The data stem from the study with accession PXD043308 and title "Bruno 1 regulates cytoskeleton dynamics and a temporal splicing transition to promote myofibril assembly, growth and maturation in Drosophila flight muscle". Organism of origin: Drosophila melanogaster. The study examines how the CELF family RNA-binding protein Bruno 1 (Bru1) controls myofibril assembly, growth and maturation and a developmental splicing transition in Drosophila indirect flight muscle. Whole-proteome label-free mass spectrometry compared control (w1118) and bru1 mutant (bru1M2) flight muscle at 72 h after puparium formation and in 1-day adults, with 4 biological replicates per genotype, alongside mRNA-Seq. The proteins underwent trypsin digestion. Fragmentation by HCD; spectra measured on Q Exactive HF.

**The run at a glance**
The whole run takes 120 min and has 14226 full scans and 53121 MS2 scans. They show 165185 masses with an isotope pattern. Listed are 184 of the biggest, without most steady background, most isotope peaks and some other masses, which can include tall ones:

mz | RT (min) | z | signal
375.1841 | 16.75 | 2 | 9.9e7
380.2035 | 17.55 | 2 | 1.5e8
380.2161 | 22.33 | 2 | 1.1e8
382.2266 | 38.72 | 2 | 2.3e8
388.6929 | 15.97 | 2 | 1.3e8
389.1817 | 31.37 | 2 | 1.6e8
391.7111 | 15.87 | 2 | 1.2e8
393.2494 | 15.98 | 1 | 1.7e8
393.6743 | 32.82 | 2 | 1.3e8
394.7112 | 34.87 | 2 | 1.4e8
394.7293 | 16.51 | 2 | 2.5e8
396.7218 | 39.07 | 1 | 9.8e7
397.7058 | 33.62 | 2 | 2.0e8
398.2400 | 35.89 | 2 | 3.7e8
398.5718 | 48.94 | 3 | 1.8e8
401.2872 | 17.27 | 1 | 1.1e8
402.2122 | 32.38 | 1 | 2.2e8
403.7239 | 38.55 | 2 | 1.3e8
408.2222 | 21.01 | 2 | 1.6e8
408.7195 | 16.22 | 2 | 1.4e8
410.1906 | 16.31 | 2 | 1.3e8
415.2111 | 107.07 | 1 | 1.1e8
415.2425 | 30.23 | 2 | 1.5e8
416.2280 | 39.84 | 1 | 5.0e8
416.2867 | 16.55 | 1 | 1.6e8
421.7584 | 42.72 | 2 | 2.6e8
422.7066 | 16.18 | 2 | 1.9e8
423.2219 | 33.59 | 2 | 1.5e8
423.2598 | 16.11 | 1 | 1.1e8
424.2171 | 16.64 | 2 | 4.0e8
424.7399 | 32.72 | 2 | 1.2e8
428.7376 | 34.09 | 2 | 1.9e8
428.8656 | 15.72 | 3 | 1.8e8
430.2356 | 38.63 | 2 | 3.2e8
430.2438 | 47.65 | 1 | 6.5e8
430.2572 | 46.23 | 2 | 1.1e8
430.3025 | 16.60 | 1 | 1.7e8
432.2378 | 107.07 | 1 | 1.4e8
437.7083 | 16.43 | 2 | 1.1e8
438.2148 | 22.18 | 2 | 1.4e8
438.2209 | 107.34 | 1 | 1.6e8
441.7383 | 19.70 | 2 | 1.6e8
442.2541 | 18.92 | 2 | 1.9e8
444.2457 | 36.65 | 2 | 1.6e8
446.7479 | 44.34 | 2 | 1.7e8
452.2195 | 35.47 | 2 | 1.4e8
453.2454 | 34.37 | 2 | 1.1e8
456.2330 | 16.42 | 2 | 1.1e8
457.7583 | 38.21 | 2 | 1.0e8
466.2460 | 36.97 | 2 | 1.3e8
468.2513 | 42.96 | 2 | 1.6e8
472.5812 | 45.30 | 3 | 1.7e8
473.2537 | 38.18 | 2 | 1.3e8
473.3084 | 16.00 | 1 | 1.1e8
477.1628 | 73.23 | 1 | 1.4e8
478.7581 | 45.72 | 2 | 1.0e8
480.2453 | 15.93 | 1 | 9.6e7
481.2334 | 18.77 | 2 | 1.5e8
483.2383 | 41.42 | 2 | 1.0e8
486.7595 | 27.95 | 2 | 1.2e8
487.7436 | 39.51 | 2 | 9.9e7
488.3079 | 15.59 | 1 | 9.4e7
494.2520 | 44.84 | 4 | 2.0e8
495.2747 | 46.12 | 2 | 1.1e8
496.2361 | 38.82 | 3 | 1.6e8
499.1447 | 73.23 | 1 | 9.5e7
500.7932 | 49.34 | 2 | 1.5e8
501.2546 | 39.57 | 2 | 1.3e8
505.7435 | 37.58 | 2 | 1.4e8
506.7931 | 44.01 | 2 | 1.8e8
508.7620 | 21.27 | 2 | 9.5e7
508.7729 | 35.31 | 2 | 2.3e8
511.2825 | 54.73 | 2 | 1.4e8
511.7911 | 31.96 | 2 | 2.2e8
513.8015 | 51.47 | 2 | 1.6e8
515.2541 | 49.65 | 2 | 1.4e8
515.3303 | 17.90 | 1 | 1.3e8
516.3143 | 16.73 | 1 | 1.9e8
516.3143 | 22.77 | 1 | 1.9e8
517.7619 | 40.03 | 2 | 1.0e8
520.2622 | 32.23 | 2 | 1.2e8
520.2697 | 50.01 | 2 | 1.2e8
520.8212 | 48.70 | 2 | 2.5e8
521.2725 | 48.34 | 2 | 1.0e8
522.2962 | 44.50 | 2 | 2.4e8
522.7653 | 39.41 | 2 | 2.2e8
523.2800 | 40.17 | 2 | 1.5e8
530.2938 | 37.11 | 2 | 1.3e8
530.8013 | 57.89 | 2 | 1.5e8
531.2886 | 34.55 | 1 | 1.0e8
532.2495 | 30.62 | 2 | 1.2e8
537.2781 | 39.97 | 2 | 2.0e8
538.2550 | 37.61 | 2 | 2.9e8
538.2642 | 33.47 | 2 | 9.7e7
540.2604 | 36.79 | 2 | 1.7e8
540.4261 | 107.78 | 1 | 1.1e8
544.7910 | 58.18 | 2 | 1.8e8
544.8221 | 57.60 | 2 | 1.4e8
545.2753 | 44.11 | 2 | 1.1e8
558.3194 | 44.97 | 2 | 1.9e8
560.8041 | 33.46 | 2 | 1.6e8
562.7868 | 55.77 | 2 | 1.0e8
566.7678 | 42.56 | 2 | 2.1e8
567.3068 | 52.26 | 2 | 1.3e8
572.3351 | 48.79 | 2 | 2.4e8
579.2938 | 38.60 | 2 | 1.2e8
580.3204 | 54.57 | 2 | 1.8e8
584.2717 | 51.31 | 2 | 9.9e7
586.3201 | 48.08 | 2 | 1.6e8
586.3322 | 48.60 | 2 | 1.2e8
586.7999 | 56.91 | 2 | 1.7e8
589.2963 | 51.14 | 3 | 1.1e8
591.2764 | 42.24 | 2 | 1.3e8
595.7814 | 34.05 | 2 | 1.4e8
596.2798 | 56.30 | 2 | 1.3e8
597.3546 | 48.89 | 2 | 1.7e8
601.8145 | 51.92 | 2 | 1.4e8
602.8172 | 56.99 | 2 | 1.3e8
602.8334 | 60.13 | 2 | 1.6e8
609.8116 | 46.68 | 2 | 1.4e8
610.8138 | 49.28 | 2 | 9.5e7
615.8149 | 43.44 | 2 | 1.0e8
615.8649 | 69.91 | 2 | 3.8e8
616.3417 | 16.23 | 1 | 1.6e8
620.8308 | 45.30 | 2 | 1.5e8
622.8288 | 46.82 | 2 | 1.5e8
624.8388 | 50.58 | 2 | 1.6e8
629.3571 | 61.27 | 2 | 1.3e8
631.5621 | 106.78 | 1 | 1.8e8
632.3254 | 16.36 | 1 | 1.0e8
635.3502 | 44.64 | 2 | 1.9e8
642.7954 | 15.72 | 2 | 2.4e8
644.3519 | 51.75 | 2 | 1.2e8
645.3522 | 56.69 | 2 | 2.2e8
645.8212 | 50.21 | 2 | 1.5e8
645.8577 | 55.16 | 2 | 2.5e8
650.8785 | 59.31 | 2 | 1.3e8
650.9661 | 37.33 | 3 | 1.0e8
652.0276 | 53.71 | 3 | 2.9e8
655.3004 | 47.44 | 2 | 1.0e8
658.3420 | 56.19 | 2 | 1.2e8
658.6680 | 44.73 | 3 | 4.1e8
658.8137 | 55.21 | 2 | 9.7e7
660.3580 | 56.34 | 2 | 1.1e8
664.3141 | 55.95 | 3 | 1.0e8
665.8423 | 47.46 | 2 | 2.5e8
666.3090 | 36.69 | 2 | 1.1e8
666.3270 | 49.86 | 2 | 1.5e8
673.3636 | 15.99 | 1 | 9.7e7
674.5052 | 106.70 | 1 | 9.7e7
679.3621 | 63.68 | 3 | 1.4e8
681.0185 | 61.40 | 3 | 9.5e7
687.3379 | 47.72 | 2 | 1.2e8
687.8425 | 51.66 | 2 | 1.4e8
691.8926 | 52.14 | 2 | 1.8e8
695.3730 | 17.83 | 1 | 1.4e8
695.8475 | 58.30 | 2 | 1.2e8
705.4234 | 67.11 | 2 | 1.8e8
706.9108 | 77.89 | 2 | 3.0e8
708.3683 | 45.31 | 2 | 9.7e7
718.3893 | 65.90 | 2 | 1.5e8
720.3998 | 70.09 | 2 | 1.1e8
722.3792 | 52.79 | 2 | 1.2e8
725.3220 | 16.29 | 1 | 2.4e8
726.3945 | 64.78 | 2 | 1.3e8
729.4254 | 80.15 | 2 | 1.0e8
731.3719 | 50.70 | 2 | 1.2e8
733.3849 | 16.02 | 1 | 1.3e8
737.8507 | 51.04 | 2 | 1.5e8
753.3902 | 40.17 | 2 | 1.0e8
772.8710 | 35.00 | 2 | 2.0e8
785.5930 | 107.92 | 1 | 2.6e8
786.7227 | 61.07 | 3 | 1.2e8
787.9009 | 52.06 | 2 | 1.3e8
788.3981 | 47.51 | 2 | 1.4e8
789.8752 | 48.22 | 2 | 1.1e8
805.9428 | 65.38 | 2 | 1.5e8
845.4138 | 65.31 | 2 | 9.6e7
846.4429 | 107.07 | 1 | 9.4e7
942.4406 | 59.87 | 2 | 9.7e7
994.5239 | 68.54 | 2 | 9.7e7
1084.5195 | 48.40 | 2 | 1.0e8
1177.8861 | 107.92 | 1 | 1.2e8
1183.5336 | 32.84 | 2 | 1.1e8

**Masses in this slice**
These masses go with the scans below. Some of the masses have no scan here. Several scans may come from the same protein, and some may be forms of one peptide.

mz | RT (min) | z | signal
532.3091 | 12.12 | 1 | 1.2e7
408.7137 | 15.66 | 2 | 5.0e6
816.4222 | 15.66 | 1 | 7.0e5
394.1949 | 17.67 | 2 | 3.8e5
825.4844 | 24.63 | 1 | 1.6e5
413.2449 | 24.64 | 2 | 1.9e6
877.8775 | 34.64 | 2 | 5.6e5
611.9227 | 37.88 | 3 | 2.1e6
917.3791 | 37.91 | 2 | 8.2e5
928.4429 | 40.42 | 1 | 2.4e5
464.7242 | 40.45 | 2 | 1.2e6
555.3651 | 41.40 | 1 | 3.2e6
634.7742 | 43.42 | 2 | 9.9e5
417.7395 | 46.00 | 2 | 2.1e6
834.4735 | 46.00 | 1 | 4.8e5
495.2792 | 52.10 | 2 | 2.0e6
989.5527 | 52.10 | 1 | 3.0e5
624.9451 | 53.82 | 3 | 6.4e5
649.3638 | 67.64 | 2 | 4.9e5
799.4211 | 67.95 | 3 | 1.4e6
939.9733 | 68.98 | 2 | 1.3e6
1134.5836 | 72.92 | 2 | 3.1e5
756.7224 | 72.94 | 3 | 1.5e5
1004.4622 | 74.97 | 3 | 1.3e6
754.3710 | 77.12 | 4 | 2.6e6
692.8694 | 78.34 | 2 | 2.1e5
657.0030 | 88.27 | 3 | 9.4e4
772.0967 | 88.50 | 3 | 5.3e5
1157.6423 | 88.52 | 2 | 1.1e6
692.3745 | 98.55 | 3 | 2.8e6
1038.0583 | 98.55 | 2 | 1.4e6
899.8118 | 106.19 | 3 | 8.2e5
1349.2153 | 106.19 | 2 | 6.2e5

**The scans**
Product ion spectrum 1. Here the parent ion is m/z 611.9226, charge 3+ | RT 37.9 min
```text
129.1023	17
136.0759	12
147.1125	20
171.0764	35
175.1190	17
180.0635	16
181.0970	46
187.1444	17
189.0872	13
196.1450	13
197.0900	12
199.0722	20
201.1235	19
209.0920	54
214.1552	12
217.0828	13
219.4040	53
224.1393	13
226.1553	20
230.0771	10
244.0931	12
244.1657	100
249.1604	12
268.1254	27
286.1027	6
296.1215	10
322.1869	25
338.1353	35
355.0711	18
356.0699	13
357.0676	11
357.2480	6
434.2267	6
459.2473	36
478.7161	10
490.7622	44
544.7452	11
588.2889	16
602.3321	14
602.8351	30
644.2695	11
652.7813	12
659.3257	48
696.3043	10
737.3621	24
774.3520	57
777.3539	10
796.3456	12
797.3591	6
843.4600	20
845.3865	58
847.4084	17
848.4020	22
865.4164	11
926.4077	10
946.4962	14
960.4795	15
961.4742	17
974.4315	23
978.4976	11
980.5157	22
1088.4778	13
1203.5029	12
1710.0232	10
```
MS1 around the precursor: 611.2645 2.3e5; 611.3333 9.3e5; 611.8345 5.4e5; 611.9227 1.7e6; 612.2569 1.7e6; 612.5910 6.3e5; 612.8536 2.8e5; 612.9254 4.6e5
Ion assignments:
| m/z | ion |
|---|---|
| 175.12 | y_1 |
| 322.19 | y_2 |
| 459.25 | y_3 |
| 588.29 | y_4 |
| 659.33 | y_5 |
| 774.35 | y_6 |
| 845.39 | y_7 |
| 974.43 | y_8 |
| 1088.48 | y_9 |
| 544.75 | y_9 2+ |
| 1203.50 | y_10 |
| 652.78 | y_11 2+ |
| 478.72 | y_8-H2O 2+ |
| 644.27 | y_11-NH3 2+ |
| 209.09 | b_2-H2O |
| 338.14 | b_3-H2O |
First choice: EPESSTDNEADAEHFR [0.99]
From: Nucleosome assembly protein NAP-1 (Nap1, Q24150)

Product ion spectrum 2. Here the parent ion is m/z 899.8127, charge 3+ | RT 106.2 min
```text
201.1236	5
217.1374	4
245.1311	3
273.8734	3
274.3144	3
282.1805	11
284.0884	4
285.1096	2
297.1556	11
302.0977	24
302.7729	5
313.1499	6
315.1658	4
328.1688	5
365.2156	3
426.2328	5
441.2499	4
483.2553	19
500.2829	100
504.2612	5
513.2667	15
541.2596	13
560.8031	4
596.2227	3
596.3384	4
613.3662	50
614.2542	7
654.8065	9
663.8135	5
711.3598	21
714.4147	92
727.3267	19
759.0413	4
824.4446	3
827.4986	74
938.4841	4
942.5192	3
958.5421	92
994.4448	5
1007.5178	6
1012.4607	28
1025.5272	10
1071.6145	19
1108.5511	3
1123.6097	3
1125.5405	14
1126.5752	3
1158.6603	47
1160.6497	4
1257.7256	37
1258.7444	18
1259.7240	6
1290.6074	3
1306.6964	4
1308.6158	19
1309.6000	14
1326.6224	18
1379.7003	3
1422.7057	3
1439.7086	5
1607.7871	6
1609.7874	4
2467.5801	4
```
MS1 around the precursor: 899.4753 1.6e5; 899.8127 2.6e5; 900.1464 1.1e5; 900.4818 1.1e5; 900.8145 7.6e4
Ion assignments:
| m/z | ion |
|---|---|
| 500.28 | y_4 |
| 613.37 | y_5 |
| 714.41 | y_6 |
| 827.50 | y_7 |
| 958.54 | y_8 |
| 1071.61 | y_9 |
| 1158.66 | y_10 |
| 1257.73 | y_11 |
| 302.10 | b_3 |
| 727.33 | b_7 |
| 1012.46 | b_10 |
| 1125.54 | b_11 |
| 1326.62 | b_13 |
| 1439.71 | b_14 |
| 483.26 | y_4-NH3 |
| 596.34 | y_5-NH3 |
| 284.09 | b_3-H2O |
| 596.22 | b_6-H2O |
| 994.44 | b_10-H2O |
| 1308.62 | b_13-H2O |
| 1309.60 | b_13-NH3 |
| 1607.79 | b_16-H2O |
| 201.12 | internal SI |
| 217.14 | internal IM-CO |
| 245.13 | internal IM |
| 297.16 | internal LNS-H2O |
| 313.15 | internal PSQ |
| 315.17 | internal LNS |
| 426.23 | internal PSQI |
| 541.26 | internal PSQID |
First choice: DGEPSQIDGILNSIVSIMITIPLDR selected as M+1 [0.99]
From: Eukaryotic translation initiation factor 3 subunit M (eIF3m, Q7JVI3)

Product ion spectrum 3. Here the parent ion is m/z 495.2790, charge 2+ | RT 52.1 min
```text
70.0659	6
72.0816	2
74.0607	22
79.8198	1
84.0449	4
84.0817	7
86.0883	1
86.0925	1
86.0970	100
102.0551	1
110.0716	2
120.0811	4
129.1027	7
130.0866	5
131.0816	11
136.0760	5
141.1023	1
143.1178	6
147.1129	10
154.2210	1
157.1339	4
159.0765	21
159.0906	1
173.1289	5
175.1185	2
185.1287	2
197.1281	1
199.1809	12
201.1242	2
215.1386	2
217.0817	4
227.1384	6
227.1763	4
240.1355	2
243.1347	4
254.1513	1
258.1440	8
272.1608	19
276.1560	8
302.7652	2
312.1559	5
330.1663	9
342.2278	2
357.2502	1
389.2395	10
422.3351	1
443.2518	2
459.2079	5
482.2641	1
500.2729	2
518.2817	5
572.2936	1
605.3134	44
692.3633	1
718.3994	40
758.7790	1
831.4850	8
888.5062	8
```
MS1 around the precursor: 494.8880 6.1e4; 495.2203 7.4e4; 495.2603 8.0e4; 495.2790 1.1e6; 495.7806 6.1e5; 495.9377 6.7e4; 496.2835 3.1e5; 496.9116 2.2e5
Ion assignments:
| m/z | ion |
|---|---|
| 147.11 | y_1 |
| 276.16 | y_2 |
| 389.24 | y_3 |
| 518.28 | y_4 |
| 605.31 | y_5 |
| 718.40 | y_6 |
| 831.49 | y_7 |
| 888.51 | y_8 |
| 159.08 | b_2 |
| 272.16 | b_3 |
| 129.10 | y_1-H2O |
| 130.09 | y_1-NH3 |
| 258.14 | y_2-H2O |
| 500.27 | y_4-H2O |
| 254.15 | b_3-H2O |
| 74.06 | a_1 |
| 131.08 | a_2 |
| 173.13 | internal IS-CO |
| 199.18 | internal LI-CO |
| 201.12 | internal IS |
| 215.14 | internal EL-CO |
| 217.08 | internal SE |
| 227.18 | internal LI |
| 243.13 | internal EL |
| 312.16 | internal ISE-H2O |
| 330.17 | internal ISE |
| 443.25 | internal LISE |
| 459.21 | internal SELE |
| 84.04 | immonium E-H2O |
| 84.08 | immonium K-NH3 |
| 86.10 | immonium L/I |
| 102.06 | immonium E |
First choice: TGLISELEK [0.99]
From: AT14148p (Sccpdh1, Q9VN86)

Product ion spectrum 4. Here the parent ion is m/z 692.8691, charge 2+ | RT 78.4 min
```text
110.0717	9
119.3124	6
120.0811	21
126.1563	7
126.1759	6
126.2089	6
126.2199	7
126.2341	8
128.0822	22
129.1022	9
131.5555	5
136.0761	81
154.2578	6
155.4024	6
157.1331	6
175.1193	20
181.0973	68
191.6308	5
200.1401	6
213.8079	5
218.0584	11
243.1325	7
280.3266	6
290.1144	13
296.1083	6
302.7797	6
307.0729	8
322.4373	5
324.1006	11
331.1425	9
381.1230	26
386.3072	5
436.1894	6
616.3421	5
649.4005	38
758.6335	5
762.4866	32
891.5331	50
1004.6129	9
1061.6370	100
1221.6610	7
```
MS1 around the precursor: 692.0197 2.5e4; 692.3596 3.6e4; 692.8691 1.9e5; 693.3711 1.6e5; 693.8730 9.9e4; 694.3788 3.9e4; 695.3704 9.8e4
Ion assignments:
| m/z | ion |
|---|---|
| 175.12 | y_1 |
| 649.40 | y_5 |
| 762.49 | y_6 |
| 891.53 | y_7 |
| 1004.61 | y_8 |
| 1061.64 | y_9 |
| 1221.66 | y_10 |
| 324.10 | b_2 |
| 381.12 | b_3 |
| 296.11 | a_2 |
| 218.06 | internal C(cam)G |
| 243.13 | internal LE |
| 331.14 | internal C(cam)GL |
| 120.08 | immonium F |
| 136.08 | immonium Y |
First choice: YC(cam)GLELFTLLR [0.99]
From: FI17817p1 (Tango5, Q9W2S1)

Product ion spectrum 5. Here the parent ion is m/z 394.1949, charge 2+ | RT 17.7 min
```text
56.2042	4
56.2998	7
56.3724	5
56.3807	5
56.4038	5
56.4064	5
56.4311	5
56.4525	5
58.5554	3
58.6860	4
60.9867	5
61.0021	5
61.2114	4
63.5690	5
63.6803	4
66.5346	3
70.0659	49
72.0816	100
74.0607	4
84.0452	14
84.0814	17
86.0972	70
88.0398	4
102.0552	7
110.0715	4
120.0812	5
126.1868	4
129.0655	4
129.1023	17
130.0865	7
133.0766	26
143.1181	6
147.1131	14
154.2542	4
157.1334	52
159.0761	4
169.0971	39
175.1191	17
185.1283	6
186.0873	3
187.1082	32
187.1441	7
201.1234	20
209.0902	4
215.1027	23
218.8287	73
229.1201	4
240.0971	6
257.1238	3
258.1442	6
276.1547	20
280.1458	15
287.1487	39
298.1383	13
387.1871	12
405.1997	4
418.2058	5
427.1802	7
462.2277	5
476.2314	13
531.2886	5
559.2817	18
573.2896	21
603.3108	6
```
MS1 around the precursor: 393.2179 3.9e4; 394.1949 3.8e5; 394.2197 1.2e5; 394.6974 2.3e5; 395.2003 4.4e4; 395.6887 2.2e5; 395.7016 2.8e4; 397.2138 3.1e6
Ion assignments:
| m/z | ion |
|---|---|
| 147.11 | y_1 |
| 276.15 | y_2 |
| 405.20 | y_3 |
| 476.23 | y_4 |
| 573.29 | y_5 |
| 287.15 | y_5 2+ |
| 215.10 | b_2 |
| 129.10 | y_1-H2O |
| 130.09 | y_1-NH3 |
| 258.14 | y_2-H2O |
| 387.19 | y_3-H2O |
| 187.11 | a_2 |
| 298.14 | internal PAE |
| 427.18 | internal PAEE |
| 70.07 | immonium P |
| 72.08 | immonium V |
| 84.05 | immonium E-H2O |
| 84.08 | immonium K-NH3 |
| 88.04 | immonium D |
| 102.06 | immonium E |
First choice: VDPAEEK [0.98]
From: Nucleosome assembly protein NAP-1 (Nap1, Q24150)

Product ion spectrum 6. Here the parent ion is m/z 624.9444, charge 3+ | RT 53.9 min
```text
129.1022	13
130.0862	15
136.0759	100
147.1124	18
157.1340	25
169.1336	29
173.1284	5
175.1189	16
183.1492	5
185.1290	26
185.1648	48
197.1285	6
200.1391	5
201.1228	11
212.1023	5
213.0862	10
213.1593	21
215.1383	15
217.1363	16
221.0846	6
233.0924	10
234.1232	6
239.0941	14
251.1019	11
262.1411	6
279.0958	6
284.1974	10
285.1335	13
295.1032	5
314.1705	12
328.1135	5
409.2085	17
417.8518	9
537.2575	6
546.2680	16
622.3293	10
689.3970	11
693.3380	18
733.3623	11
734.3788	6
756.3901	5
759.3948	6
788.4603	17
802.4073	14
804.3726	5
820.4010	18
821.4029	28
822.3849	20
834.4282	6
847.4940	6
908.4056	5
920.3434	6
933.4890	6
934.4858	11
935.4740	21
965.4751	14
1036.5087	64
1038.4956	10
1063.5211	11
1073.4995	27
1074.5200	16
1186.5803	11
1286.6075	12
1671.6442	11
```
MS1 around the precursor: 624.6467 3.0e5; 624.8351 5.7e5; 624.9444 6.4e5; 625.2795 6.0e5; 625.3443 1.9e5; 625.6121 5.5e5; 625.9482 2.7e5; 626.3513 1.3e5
Ion assignments:
| m/z | ion |
|---|---|
| 147.11 | y_1 |
| 262.14 | y_2 |
| 409.21 | y_3 |
| 546.27 | y_4 |
| 693.34 | y_5 |
| 822.38 | y_6 |
| 935.47 | y_7 |
| 1036.51 | y_8 |
| 1286.61 | y_10 |
| 279.10 | b_2 |
| 129.10 | y_1-H2O |
| 130.09 | y_1-NH3 |
| 804.37 | y_6-H2O |
| 920.34 | b_8-H2O |
| 251.10 | a_2 |
| 136.08 | immonium Y |
First choice: YDNGHSYTLEFHFDK [0.99]
From: Nucleosome assembly protein NAP-1 (Nap1, Q24150)

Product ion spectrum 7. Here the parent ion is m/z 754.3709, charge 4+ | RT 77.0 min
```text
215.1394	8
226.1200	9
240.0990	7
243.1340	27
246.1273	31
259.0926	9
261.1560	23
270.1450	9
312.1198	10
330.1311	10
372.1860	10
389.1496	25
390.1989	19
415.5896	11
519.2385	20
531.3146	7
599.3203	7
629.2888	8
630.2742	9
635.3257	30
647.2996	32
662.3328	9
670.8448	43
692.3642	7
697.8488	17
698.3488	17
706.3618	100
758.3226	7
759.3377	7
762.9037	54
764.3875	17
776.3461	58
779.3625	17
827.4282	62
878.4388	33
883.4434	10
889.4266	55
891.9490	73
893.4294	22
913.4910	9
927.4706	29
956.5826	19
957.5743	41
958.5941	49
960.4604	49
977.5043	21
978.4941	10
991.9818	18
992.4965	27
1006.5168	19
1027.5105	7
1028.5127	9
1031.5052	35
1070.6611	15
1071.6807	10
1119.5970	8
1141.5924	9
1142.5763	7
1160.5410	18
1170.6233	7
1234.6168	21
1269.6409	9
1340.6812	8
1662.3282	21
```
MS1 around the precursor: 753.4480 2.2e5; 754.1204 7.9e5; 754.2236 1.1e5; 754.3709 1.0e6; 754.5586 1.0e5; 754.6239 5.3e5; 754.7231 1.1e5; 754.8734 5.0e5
Ion assignments: none
First choice: unidentified

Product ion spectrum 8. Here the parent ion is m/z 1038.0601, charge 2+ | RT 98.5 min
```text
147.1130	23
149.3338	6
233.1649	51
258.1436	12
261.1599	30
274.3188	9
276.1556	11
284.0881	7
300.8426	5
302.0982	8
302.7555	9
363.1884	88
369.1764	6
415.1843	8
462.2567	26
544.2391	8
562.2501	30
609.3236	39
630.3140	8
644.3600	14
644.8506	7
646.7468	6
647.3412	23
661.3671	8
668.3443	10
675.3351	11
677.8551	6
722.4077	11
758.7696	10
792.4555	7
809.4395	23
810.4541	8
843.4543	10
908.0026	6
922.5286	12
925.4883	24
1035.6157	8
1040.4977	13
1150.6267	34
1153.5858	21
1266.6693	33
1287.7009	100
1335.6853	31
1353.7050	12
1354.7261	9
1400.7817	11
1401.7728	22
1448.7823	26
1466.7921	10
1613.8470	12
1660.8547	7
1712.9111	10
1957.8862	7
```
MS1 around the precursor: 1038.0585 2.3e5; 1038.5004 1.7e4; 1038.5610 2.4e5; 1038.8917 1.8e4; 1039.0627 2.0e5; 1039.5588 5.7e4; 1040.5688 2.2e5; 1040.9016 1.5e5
Ion assignments:
| m/z | ion |
|---|---|
| 147.11 | y_1 |
| 276.16 | y_2 |
| 363.19 | y_3 |
| 462.26 | y_4 |
| 609.32 | y_5 |
| 722.41 | y_6 |
| 809.44 | y_7 |
| 922.53 | y_8 |
| 1035.62 | y_9 |
| 1150.63 | y_10 |
| 1287.70 | y_11 |
| 644.36 | y_11 2+ |
| 1400.78 | y_12 |
| 843.45 | y_15 2+ |
| 261.16 | b_2 |
| 562.25 | b_5 |
| 675.34 | b_6 |
| 925.49 | b_8 |
| 1040.50 | b_9 |
| 1153.59 | b_10 |
| 1266.67 | b_11 |
| 1353.71 | b_12 |
| 1466.79 | b_13 |
| 1613.85 | b_14 |
| 1712.91 | b_15 |
| 258.14 | y_2-H2O |
| 544.24 | b_5-H2O |
| 1335.69 | b_12-H2O |
| 668.34 | b_12-H2O 2+ |
| 1448.78 | b_13-H2O |
| 233.16 | a_2 |
| 647.34 | a_6 |
| 284.09 | internal EGD-H2O |
| 302.10 | internal EGD |
| 415.18 | internal LEGD |
First choice: FLEGDLIHDLLSIFVSEK [0.99]
From: Eukaryotic translation initiation factor 3 subunit M (eIF3m, Q7JVI3)

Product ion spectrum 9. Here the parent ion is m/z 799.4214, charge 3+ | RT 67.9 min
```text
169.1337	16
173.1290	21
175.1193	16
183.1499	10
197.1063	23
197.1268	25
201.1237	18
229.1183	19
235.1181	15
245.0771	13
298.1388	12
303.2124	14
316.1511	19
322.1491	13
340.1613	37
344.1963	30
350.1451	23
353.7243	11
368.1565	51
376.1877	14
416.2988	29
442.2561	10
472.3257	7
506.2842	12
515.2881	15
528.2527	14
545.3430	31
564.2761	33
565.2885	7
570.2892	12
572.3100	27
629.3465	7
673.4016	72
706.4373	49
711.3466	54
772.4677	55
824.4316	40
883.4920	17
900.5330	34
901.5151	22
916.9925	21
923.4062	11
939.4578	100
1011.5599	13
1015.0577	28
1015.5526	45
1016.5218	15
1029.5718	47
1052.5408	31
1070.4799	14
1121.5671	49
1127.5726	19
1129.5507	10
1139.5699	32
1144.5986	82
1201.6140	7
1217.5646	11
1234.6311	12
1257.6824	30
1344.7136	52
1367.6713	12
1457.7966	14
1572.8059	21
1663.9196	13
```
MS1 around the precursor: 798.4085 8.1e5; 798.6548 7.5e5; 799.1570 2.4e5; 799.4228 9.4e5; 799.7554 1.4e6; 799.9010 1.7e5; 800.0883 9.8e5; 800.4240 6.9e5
Ion assignments:
| m/z | ion |
|---|---|
| 303.21 | y_2 |
| 416.30 | y_3 |
| 545.34 | y_4 |
| 673.40 | y_5 |
| 772.47 | y_6 |
| 900.53 | y_7 |
| 1029.57 | y_8 |
| 515.29 | y_8 2+ |
| 1144.60 | y_9 |
| 1257.68 | y_10 |
| 629.35 | y_10 2+ |
| 1344.71 | y_11 |
| 1457.80 | y_12 |
| 1572.81 | y_13 |
| 916.99 | y_15 2+ |
| 1015.06 | y_17 2+ |
| 368.16 | b_3 |
| 564.28 | b_5 |
| 711.35 | b_6 |
| 824.43 | b_7 |
| 939.46 | b_8 |
| 1052.54 | b_9 |
| 1139.57 | b_10 |
| 570.29 | b_10 2+ |
| 1367.67 | b_12 |
| 883.49 | y_7-NH3 |
| 442.26 | y_7-NH3 2+ |
| 1011.56 | y_8-H2O |
| 506.28 | y_8-H2O 2+ |
| 1127.57 | y_9-NH3 |
| 350.15 | b_3-H2O |
| 1121.57 | b_10-H2O |
| 340.16 | a_3 |
| 169.13 | internal PV-CO |
| 173.13 | internal LS-CO |
| 197.13 | internal PV |
| 201.12 | internal LS |
| 229.12 | internal ID |
| 235.12 | internal HP |
| 245.08 | internal DE |
| 298.14 | internal DLS-H2O |
| 316.15 | internal DLS |
| 322.15 | internal SHP |
| 344.20 | internal PVF |
| 376.19 | internal FID |
| 572.31 | internal PVFID |
| 1015.55 | y_17 2+ M+1 |
First choice: (ac)-TSHPVFIDLSLDEQVQELRK [0.99]
From: Eukaryotic translation initiation factor 3 subunit M (eIF3m, Q7JVI3)

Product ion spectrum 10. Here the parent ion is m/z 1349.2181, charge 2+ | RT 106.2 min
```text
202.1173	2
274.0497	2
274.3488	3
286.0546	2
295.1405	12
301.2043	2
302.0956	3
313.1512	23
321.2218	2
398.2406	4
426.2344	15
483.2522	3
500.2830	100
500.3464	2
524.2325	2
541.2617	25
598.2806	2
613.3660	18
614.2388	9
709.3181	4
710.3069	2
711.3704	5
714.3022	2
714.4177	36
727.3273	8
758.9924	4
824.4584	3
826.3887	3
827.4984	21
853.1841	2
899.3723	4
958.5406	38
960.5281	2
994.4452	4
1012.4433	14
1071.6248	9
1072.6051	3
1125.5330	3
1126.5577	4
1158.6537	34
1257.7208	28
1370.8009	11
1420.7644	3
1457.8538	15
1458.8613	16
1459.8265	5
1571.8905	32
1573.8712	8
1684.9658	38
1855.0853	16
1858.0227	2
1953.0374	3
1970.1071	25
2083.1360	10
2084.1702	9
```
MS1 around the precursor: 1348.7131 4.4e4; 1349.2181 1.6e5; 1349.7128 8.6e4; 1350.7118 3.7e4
Ion assignments:
| m/z | ion |
|---|---|
| 500.28 | y_4 |
| 613.37 | y_5 |
| 714.42 | y_6 |
| 827.50 | y_7 |
| 958.54 | y_8 |
| 1071.62 | y_9 |
| 1158.65 | y_10 |
| 1257.72 | y_11 |
| 1370.80 | y_12 |
| 1457.85 | y_13 |
| 1571.89 | y_14 |
| 1684.97 | y_15 |
| 1855.09 | y_17 |
| 1970.11 | y_18 |
| 302.10 | b_3 |
| 614.24 | b_6 |
| 727.33 | b_7 |
| 899.37 | b_9 |
| 1012.44 | b_10 |
| 1125.53 | b_11 |
| 483.25 | y_4-NH3 |
| 1953.04 | y_18-NH3 |
| 709.32 | b_7-H2O |
| 710.31 | b_7-NH3 |
| 994.45 | b_10-H2O |
| 295.14 | internal PSQ-H2O |
| 313.15 | internal PSQ |
| 398.24 | internal GILN |
| 426.23 | internal PSQI |
| 541.26 | internal PSQID |
| 598.28 | internal PSQIDG |
| 1458.86 | y_13 M+1 |
First choice: DGEPSQIDGILNSIVSIMITIPLDR selected as M+1 [0.99]
From: Eukaryotic translation initiation factor 3 subunit M (eIF3m, Q7JVI3)

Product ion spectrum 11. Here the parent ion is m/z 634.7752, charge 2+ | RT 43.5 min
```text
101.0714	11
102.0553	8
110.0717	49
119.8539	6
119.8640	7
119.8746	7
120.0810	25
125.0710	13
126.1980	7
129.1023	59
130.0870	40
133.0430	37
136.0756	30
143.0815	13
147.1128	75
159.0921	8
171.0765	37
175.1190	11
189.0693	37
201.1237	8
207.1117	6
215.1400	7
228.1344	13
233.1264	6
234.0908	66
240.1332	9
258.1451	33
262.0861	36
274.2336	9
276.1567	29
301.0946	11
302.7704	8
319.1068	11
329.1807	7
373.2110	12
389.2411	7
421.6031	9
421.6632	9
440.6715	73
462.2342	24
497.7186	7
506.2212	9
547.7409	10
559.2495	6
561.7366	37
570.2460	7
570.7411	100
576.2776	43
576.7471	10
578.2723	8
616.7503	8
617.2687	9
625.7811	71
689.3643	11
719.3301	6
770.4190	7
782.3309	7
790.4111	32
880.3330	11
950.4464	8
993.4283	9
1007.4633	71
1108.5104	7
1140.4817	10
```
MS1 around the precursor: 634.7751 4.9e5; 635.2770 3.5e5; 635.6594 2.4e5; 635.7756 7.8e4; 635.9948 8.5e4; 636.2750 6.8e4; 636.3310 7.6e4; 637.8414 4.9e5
Ion assignments:
| m/z | ion |
|---|---|
| 147.11 | y_1 |
| 276.16 | y_2 |
| 462.23 | y_3 |
| 576.28 | y_4 |
| 689.36 | y_5 |
| 790.41 | y_6 |
| 950.45 | y_7 |
| 1007.46 | y_8 |
| 1108.51 | y_9 |
| 262.09 | b_2 |
| 319.11 | b_3 |
| 129.10 | y_1-H2O |
| 130.09 | y_1-NH3 |
| 258.15 | y_2-H2O |
| 559.25 | y_4-NH3 |
| 301.09 | b_3-H2O |
| 133.04 | a_1 |
| 234.09 | a_2 |
| 329.18 | internal TIN |
| 102.06 | immonium E |
| 159.09 | immonium W |
First choice: C(cam)TGC(cam)TINWEK [0.99]
From: Nucleosome assembly protein NAP-1 (Nap1, Q24150)

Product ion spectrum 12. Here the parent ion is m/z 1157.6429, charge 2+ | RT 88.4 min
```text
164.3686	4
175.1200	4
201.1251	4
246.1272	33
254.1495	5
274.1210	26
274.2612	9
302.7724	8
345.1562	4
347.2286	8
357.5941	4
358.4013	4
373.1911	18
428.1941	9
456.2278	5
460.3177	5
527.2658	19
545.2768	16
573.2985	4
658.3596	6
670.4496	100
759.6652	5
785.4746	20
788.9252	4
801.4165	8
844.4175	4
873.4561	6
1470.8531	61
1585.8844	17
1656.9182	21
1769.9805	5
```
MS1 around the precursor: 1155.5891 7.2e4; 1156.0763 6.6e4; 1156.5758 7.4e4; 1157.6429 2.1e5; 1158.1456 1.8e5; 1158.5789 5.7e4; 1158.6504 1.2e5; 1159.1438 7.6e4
Ion assignments:
| m/z | ion |
|---|---|
| 347.23 | y_3 |
| 460.32 | y_4 |
| 670.45 | y_6 |
| 785.47 | y_7 |
| 1470.85 | y_13 |
| 1585.88 | y_14 |
| 1656.92 | y_15 |
| 274.12 | b_2 |
| 373.19 | b_3 |
| 545.28 | b_5 |
| 658.36 | b_6 |
| 844.42 | b_8 |
| 456.23 | b_4-H2O |
| 527.27 | b_5-H2O |
| 246.13 | a_2 |
| 201.13 | internal VT |
| 573.30 | internal PNTFL |
First choice: C(cam)IVTALADPNTFLLDPLLSLK [0.99]
From: Eukaryotic translation initiation factor 3 subunit M (eIF3m, Q7JVI3)

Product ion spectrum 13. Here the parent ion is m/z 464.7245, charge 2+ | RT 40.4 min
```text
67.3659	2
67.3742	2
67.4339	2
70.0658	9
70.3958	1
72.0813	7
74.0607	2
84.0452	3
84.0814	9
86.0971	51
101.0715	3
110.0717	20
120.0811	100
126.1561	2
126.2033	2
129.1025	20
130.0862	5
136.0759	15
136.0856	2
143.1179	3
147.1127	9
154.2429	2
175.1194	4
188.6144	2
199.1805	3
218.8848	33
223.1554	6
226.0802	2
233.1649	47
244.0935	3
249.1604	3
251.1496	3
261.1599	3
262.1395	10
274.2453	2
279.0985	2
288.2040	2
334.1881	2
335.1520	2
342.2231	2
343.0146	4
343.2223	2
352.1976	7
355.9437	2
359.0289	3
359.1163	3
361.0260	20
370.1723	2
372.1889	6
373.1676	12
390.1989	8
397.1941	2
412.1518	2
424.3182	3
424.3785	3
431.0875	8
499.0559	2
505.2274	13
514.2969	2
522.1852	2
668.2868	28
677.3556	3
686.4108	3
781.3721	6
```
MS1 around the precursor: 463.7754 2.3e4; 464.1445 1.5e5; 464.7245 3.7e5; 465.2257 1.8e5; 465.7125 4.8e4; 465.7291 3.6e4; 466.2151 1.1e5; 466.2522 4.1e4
Ion assignments:
| m/z | ion |
|---|---|
| 147.11 | y_1 |
| 262.14 | y_2 |
| 390.20 | y_3 |
| 505.23 | y_4 |
| 668.29 | y_5 |
| 781.37 | y_6 |
| 261.16 | b_2 |
| 129.10 | y_1-H2O |
| 130.09 | y_1-NH3 |
| 372.19 | y_3-H2O |
| 373.17 | y_3-NH3 |
| 233.16 | a_2 |
| 244.09 | internal DQ |
| 279.10 | internal YD |
| 359.12 | internal DQD |
| 522.19 | internal YDQD |
| 84.05 | immonium Q-NH3 |
| 84.08 | immonium K-NH3 |
| 86.10 | immonium L/I |
| 101.07 | immonium Q |
| 120.08 | immonium F |
| 136.08 | immonium Y |
First choice: FLYDQDK [0.99]
From: AT14148p (Sccpdh1, Q9VN86)

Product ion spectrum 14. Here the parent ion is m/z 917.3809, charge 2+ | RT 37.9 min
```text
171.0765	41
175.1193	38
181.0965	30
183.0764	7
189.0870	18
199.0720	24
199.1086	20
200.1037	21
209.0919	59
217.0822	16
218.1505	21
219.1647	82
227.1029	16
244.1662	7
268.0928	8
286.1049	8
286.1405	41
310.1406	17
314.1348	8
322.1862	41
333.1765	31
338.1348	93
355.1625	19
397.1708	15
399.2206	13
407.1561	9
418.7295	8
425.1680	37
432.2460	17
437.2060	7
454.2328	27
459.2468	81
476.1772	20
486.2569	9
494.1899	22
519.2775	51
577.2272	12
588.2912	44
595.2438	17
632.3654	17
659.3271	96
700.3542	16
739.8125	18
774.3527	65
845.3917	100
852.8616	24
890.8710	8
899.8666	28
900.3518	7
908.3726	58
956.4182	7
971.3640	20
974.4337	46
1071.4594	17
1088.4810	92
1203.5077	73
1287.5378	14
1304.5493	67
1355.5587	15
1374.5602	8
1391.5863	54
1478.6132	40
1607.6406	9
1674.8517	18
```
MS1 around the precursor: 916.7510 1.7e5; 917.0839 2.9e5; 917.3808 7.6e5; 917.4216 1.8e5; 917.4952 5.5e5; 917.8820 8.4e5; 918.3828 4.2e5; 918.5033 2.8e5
The same neutral mass as scan 1, at another charge and at about the same time. Shared peaks include that scan's y_3, y_4, y_5, y_6, y_7, y_8, y_9 and y_10.
Ion assignments:
| m/z | ion |
|---|---|
| 175.12 | y_1 |
| 322.19 | y_2 |
| 459.25 | y_3 |
| 588.29 | y_4 |
| 659.33 | y_5 |
| 774.35 | y_6 |
| 845.39 | y_7 |
| 974.43 | y_8 |
| 1088.48 | y_9 |
| 1203.51 | y_10 |
| 1304.55 | y_11 |
| 1391.59 | y_12 |
| 1478.61 | y_13 |
| 739.81 | y_13 2+ |
| 1607.64 | y_14 |
| 852.86 | y_15 2+ |
| 227.10 | b_2 |
| 956.42 | y_8-H2O |
| 1071.46 | y_9-NH3 |
| 1287.54 | y_11-NH3 |
| 1374.56 | y_12-NH3 |
| 209.09 | b_2-H2O |
| 338.13 | b_3-H2O |
| 425.17 | b_4-H2O |
| 971.36 | b_9-H2O |
| 199.11 | a_2 |
| 908.37 | precursor-H2O 2+ |
| 171.08 | internal ST-H2O |
| 189.09 | internal ST |
| 199.07 | internal ES-H2O |
| 217.08 | internal ES |
| 314.13 | internal PES |
First choice: EPESSTDNEADAEHFR [0.99]
From: Nucleosome assembly protein NAP-1 (Nap1, Q24150)

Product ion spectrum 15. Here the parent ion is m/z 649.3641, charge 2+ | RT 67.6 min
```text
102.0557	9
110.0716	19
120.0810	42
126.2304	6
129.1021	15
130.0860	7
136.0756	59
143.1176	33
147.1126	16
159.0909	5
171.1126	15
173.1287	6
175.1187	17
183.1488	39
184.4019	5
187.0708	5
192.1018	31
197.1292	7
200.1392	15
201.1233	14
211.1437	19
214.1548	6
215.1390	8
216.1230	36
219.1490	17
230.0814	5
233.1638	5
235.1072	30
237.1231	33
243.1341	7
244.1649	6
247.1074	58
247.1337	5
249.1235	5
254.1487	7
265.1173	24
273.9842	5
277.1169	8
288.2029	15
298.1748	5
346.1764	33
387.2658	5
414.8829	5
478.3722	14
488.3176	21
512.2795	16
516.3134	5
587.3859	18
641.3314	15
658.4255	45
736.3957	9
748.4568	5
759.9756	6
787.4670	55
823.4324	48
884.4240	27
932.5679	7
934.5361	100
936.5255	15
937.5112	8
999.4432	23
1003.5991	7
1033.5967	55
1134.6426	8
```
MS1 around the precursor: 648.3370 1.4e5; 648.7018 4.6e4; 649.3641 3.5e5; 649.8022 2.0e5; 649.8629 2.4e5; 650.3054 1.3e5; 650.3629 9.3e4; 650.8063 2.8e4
Ion assignments:
| m/z | ion |
|---|---|
| 175.12 | y_1 |
| 288.20 | y_2 |
| 387.27 | y_3 |
| 488.32 | y_4 |
| 587.39 | y_5 |
| 658.43 | y_6 |
| 787.47 | y_7 |
| 934.54 | y_8 |
| 1033.60 | y_9 |
| 1134.64 | y_10 |
| 265.12 | b_2 |
| 247.11 | b_2-H2O |
| 346.18 | b_3-H2O |
| 237.12 | a_2 |
| 143.12 | internal AV-CO |
| 171.11 | internal AV |
| 173.13 | internal TV-CO |
| 201.12 | internal TV |
| 249.12 | internal FE-CO |
| 277.12 | internal FE |
| 102.06 | immonium E |
| 120.08 | immonium F |
| 136.08 | immonium Y |
First choice: YTVFEAVTVLR [0.99]
From: AT14148p (Sccpdh1, Q9VN86)

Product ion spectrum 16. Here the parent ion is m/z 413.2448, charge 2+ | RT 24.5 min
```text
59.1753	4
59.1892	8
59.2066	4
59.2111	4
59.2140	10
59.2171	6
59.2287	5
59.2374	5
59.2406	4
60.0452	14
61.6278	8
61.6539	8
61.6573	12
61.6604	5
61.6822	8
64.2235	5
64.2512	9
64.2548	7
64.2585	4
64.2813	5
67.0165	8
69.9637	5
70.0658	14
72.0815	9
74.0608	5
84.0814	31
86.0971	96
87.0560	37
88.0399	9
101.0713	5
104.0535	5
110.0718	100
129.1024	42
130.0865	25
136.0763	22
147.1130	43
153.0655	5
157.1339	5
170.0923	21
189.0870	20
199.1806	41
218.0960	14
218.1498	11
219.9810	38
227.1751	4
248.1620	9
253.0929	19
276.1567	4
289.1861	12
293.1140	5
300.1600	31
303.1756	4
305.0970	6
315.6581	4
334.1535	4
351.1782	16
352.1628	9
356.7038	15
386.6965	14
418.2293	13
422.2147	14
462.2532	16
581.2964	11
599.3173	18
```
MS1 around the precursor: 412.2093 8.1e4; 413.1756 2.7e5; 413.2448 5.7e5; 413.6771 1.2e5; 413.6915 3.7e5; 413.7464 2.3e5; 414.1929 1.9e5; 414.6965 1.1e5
Ion assignments:
| m/z | ion |
|---|---|
| 147.11 | y_1 |
| 248.16 | y_2 |
| 462.25 | y_4 |
| 599.32 | y_5 |
| 300.16 | y_5 2+ |
| 356.70 | y_6 2+ |
| 227.18 | b_2 |
| 129.10 | y_1-H2O |
| 130.09 | y_1-NH3 |
| 581.30 | y_5-H2O |
| 199.18 | a_2 |
| 253.09 | internal HD |
| 352.16 | internal HDV |
| 72.08 | immonium V |
| 74.06 | immonium T |
| 84.08 | immonium K-NH3 |
| 86.10 | immonium L/I |
| 88.04 | immonium D |
| 110.07 | immonium H |
First choice: LLHDVTK [0.99]
From: Eukaryotic translation initiation factor 3 subunit M (eIF3m, Q7JVI3)

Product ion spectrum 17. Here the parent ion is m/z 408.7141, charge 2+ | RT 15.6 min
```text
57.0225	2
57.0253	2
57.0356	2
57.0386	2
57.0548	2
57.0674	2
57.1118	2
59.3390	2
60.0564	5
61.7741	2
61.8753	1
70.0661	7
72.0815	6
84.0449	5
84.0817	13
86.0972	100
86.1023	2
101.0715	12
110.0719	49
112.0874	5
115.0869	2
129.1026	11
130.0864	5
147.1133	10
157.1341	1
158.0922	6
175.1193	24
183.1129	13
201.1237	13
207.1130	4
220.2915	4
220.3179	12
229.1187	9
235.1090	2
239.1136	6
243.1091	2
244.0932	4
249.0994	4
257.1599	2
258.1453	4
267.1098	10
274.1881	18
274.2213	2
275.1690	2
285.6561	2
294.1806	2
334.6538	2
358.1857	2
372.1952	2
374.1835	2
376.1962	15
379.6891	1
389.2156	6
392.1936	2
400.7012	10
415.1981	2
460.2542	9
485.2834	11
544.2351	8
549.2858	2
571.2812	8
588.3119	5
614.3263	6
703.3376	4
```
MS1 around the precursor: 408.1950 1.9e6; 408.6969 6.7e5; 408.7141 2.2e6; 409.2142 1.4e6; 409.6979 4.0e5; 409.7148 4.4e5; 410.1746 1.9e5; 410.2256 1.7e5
Ion assignments:
| m/z | ion |
|---|---|
| 147.11 | y_1 |
| 275.17 | y_2 |
| 389.22 | y_3 |
| 460.25 | y_4 |
| 588.31 | y_5 |
| 703.34 | y_6 |
| 229.12 | b_2 |
| 129.10 | y_1-H2O |
| 130.09 | y_1-NH3 |
| 257.16 | y_2-H2O |
| 258.15 | y_2-NH3 |
| 571.28 | y_5-NH3 |
| 201.12 | a_2 |
| 84.04 | immonium Q-NH3 |
| 84.08 | immonium K-NH3 |
| 86.10 | immonium L/I |
| 101.07 | immonium Q |
First choice: LDQANQK [0.99]
From: Eukaryotic translation initiation factor 3 subunit M (eIF3m, Q7JVI3)

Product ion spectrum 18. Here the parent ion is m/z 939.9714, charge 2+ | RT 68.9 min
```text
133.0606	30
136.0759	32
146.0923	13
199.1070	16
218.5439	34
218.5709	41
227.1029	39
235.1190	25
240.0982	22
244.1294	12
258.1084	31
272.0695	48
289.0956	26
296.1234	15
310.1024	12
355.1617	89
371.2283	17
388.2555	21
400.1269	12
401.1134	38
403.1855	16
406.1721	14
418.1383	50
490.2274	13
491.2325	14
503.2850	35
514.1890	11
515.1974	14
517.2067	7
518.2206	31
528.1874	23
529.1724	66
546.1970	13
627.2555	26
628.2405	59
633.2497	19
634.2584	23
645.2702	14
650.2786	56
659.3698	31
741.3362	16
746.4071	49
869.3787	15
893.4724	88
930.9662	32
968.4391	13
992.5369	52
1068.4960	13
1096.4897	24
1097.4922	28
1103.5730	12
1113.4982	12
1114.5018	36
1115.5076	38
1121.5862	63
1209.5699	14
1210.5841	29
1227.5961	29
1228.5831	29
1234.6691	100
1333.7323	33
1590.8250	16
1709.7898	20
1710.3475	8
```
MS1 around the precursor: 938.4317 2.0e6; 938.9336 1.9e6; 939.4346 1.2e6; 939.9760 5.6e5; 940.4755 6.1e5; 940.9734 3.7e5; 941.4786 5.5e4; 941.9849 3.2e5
Ion assignments:
| m/z | ion |
|---|---|
| 388.26 | y_3 |
| 503.29 | y_4 |
| 659.37 | y_6 |
| 746.41 | y_7 |
| 893.47 | y_8 |
| 992.54 | y_9 |
| 1121.59 | y_10 |
| 1234.67 | y_11 |
| 1333.73 | y_12 |
| 1590.83 | y_14 |
| 289.10 | b_2 |
| 418.14 | b_3 |
| 546.20 | b_4 |
| 645.27 | b_5 |
| 371.23 | y_3-NH3 |
| 1103.57 | y_10-H2O |
| 272.07 | b_2-NH3 |
| 400.13 | b_3-H2O |
| 401.11 | b_3-NH3 |
| 528.19 | b_4-H2O |
| 529.17 | b_4-NH3 |
| 627.26 | b_5-H2O |
| 628.24 | b_5-NH3 |
| 869.38 | b_7-H2O |
| 968.44 | b_8-H2O |
| 1115.51 | b_9-H2O |
| 930.97 | precursor-H2O 2+ |
| 240.10 | internal EQ-H2O |
| 244.13 | internal SGV |
| 258.11 | internal EQ |
| 517.21 | internal C(cam)EQV |
First choice: QC(cam)EQVLEVFSGVDQLK [0.99]
From: Eukaryotic translation initiation factor 3 subunit M (eIF3m, Q7JVI3)

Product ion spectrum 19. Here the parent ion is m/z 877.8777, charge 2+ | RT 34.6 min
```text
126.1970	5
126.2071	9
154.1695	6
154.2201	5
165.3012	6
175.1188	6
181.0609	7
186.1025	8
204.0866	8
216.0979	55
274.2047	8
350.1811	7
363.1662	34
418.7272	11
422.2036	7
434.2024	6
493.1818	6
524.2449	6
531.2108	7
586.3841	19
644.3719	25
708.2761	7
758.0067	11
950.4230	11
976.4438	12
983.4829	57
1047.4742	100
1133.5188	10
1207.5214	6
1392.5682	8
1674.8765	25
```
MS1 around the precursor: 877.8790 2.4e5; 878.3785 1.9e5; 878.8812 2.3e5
Ion assignments:
| m/z | ion |
|---|---|
| 422.20 | y_3 |
| 950.42 | y_8 |
| 1047.47 | y_9 |
| 524.24 | y_9 2+ |
| 216.10 | b_2 |
| 363.17 | b_3 |
| 434.20 | b_4 |
| 708.28 | b_6 |
| 983.48 | y_9-CH4SO |
| 493.18 | internal FANC(cam) |
First choice: SQFANC(cam)PPSSEQM(ox)QK [0.99]
From: Eukaryotic translation initiation factor 3 subunit M (eIF3m, Q7JVI3)

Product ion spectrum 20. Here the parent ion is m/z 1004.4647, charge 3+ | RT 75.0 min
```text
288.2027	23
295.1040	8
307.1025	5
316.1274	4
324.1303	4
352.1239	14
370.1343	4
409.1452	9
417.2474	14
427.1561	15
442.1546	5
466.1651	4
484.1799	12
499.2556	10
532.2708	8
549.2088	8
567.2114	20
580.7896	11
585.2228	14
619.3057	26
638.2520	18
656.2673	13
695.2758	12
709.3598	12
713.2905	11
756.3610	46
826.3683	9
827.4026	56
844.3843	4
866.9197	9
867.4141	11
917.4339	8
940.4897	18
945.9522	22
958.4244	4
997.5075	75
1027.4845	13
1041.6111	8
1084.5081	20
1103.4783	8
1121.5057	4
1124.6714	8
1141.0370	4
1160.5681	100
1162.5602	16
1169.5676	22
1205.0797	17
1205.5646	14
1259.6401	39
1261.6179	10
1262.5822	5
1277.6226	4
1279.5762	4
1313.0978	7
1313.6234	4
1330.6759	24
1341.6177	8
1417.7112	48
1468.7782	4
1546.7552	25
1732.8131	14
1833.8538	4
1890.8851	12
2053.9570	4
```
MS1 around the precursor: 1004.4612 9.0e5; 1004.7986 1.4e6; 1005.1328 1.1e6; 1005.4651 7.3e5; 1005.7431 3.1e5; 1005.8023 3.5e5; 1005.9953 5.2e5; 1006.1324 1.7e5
Ion assignments:
| m/z | ion |
|---|---|
| 288.20 | y_2 |
| 417.25 | y_3 |
| 532.27 | y_4 |
| 619.31 | y_5 |
| 756.36 | y_6 |
| 827.40 | y_7 |
| 940.49 | y_8 |
| 997.51 | y_9 |
| 499.26 | y_9 2+ |
| 1160.57 | y_10 |
| 580.79 | y_10 2+ |
| 1259.64 | y_11 |
| 1330.68 | y_12 |
| 1417.71 | y_13 |
| 709.36 | y_13 2+ |
| 1546.76 | y_14 |
| 1732.81 | y_15 |
| 866.92 | y_15 2+ |
| 1833.85 | y_16 |
| 917.43 | y_16 2+ |
| 1890.89 | y_17 |
| 945.95 | y_17 2+ |
| 2053.96 | y_18 |
| 1027.48 | y_18 2+ |
| 1084.51 | y_19 2+ |
| 1141.04 | y_20 2+ |
| 1169.57 | y_21 2+ |
| 1205.08 | y_22 2+ |
| 844.38 | b_11 |
| 958.42 | b_12 |
| 1121.51 | b_13 |
| 1279.58 | b_15 |
| 370.13 | b_5-H2O |
| 427.16 | b_6-H2O |
| 484.18 | b_7-H2O |
| 585.22 | b_8-H2O |
| 656.27 | b_9-H2O |
| 713.29 | b_10-H2O |
| 826.37 | b_11-H2O |
| 1103.48 | b_13-H2O |
| 316.13 | internal WE |
| 867.41 | y_15 2+ M+1 |
First choice: EGGSGGGTAGLNYGTWESAVYGLAHSDELR [0.99]
From: AT14148p (Sccpdh1, Q9VN86)

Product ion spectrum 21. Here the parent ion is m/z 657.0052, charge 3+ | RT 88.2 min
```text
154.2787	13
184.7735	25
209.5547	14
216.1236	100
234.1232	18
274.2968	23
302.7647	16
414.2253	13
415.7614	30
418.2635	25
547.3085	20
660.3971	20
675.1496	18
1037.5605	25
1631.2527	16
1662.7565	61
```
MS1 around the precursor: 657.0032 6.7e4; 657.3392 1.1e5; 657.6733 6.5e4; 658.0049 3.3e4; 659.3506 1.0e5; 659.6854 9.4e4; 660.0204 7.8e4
Ion assignments:
| m/z | ion |
|---|---|
| 418.26 | y_4 |
| 547.31 | y_5 |
| 660.40 | y_6 |
| 1037.56 | y_9 |
| 234.12 | a_2 |
First choice: NFDGVVNSVETFLETGIK [0.60]; else anything else [0.40]
From: AT14148p (Sccpdh1, Q9VN86), if the peptide is right

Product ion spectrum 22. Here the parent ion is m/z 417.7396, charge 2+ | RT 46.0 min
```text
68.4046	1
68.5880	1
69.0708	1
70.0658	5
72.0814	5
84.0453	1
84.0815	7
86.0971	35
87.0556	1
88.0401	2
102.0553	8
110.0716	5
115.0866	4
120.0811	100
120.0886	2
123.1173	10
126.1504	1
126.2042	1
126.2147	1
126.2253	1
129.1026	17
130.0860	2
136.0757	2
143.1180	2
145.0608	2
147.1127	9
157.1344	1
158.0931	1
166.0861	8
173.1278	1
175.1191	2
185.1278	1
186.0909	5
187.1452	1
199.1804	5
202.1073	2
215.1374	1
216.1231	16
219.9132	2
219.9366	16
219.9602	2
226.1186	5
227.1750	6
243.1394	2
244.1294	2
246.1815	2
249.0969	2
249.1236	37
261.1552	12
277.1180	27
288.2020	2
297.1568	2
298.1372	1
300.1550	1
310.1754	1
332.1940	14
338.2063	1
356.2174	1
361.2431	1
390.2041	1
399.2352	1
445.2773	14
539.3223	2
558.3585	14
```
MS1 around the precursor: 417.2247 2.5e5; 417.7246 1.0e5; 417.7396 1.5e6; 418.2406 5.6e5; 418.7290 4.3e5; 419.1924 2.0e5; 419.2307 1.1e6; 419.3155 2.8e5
Ion assignments:
| m/z | ion |
|---|---|
| 147.11 | y_1 |
| 261.16 | y_2 |
| 332.19 | y_3 |
| 445.28 | y_4 |
| 558.36 | y_5 |
| 277.12 | b_2 |
| 390.20 | b_3 |
| 129.10 | y_1-H2O |
| 130.09 | y_1-NH3 |
| 244.13 | y_2-NH3 |
| 249.12 | a_2 |
| 157.13 | internal LA-CO |
| 185.13 | internal LA |
| 199.18 | internal IL-CO |
| 227.18 | internal IL |
| 338.21 | internal EIL-H2O |
| 356.22 | internal EIL |
| 84.05 | immonium E-H2O |
| 84.08 | immonium K-NH3 |
| 86.10 | immonium L/I |
| 87.06 | immonium N |
| 102.06 | immonium E |
| 120.08 | immonium F |
First choice: FEILANK [0.99]
From: AT14148p (Sccpdh1, Q9VN86)

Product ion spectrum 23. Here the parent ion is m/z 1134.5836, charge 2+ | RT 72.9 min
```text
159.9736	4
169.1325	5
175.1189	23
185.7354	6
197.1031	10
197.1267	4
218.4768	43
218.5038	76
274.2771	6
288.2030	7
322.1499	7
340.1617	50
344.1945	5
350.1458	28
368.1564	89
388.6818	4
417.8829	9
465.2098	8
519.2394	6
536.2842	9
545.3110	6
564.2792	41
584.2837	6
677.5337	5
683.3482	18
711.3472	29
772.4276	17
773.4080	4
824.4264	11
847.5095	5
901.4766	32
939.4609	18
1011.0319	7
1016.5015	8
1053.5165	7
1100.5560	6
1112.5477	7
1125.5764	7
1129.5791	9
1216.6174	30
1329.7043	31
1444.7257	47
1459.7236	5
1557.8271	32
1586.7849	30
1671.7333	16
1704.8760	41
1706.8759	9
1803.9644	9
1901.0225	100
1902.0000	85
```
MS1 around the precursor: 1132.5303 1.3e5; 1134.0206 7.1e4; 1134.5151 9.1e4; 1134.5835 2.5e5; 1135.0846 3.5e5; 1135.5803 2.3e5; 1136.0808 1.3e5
Relative to scan 9, this peptide measures about 128.09 Da lighter. The peaks in common include scan 9's b_3, b_5, b_6, b_7 and b_8. Moved by the same mass: scan 9's y_2 to 175.12 (y_1 here), y_3 to 288.20 (y_2 here), y_5 to 545.31 (y_4 here), y_7 to 772.43 (y_6 here), y_8 to 901.48 (y_7 here).
Ion assignments:
| m/z | ion |
|---|---|
| 175.12 | y_1 |
| 288.20 | y_2 |
| 545.31 | y_4 |
| 772.43 | y_6 |
| 901.48 | y_7 |
| 1016.50 | y_8 |
| 1129.58 | y_9 |
| 1216.62 | y_10 |
| 1329.70 | y_11 |
| 1444.73 | y_12 |
| 1557.83 | y_13 |
| 1704.88 | y_14 |
| 1803.96 | y_15 |
| 1901.02 | y_16 |
| 368.16 | b_3 |
| 465.21 | b_4 |
| 564.28 | b_5 |
| 711.35 | b_6 |
| 824.43 | b_7 |
| 939.46 | b_8 |
| 1112.55 | y_9-NH3 |
| 1011.03 | y_17-NH3 2+ |
| 350.15 | b_3-H2O |
| 340.16 | a_3 |
| 536.28 | a_5 |
| 683.35 | a_6 |
| 1125.58 | precursor-H2O 2+ |
| 169.13 | internal PV-CO |
| 197.13 | internal PV |
| 322.15 | internal SHP |
| 344.19 | internal PVF |
First choice: (ac)-TSHPVFIDLSLDEQVQELR [0.99]
From: Eukaryotic translation initiation factor 3 subunit M (eIF3m, Q7JVI3)

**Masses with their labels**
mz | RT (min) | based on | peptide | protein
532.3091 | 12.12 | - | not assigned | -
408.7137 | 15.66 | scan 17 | LDQANQK | eIF3m
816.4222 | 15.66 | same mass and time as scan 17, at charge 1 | LDQANQK | eIF3m
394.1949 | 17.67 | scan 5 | VDPAEEK | Nap1
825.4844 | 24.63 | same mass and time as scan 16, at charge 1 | LLHDVTK | eIF3m
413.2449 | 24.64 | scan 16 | LLHDVTK | eIF3m
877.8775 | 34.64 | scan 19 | SQFANC(cam)PPSSEQM(ox)QK | eIF3m
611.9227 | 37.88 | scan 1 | EPESSTDNEADAEHFR | Nap1
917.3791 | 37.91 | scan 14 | EPESSTDNEADAEHFR | Nap1
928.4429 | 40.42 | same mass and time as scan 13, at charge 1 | FLYDQDK | Sccpdh1
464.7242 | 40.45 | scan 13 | FLYDQDK | Sccpdh1
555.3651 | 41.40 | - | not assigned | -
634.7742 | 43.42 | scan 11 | C(cam)TGC(cam)TINWEK | Nap1
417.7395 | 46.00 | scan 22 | FEILANK | Sccpdh1
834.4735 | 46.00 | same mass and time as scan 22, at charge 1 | FEILANK | Sccpdh1
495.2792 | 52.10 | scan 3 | TGLISELEK | Sccpdh1
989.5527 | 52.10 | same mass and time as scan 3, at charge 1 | TGLISELEK | Sccpdh1
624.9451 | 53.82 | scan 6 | YDNGHSYTLEFHFDK | Nap1
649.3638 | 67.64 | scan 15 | YTVFEAVTVLR | Sccpdh1
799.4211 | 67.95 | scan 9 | (ac)-TSHPVFIDLSLDEQVQELRK | eIF3m
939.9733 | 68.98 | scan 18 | QC(cam)EQVLEVFSGVDQLK | eIF3m
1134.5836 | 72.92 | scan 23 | (ac)-TSHPVFIDLSLDEQVQELR | eIF3m
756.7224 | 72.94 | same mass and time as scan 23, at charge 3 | (ac)-TSHPVFIDLSLDEQVQELR | eIF3m
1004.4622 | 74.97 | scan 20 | EGGSGGGTAGLNYGTWESAVYGLAHSDELR | Sccpdh1
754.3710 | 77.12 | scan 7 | not assigned | -
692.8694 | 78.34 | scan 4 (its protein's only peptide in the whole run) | YC(cam)GLELFTLLR | Tango5 (rests on one peptide)
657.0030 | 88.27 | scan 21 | NFDGVVNSVETFLETGIK (uncertain) | Sccpdh1, if the peptide is right
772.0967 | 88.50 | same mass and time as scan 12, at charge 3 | C(cam)IVTALADPNTFLLDPLLSLK | eIF3m
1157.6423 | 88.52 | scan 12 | C(cam)IVTALADPNTFLLDPLLSLK | eIF3m
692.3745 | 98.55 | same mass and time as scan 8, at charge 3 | FLEGDLIHDLLSIFVSEK | eIF3m
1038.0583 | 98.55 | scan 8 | FLEGDLIHDLLSIFVSEK | eIF3m
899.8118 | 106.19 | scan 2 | DGEPSQIDGILNSIVSIMITIPLDR selected as M+1 | eIF3m
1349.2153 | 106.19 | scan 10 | DGEPSQIDGILNSIVSIMITIPLDR selected as M+1 | eIF3m

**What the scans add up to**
- Scans 1, 5, 6, 11 and 14: 4 peptides of Nucleosome assembly protein NAP-1 (Nap1, Q24150). These scans cover residues 104-110, 115-130, 182-196 and 231-240 of its 370 residues.
- Scans 2, 8, 9, 10, 12, 16, 17, 18, 19 and 23: 9 peptides of Eukaryotic translation initiation factor 3 subunit M (eIF3m, Q7JVI3). These scans cover residues 2-21, 56-80, 135-165, 169-175, 208-228, 232-249 and 326-332 of its 387 residues.
- Scans 3, 13, 15, 20 and 22: 5 peptides of AT14148p (Sccpdh1, Q9VN86). These scans cover residues 20-30, 177-206, 257-263, 409-417 and 424-430 of its 430 residues. Scan 21 may belong here too.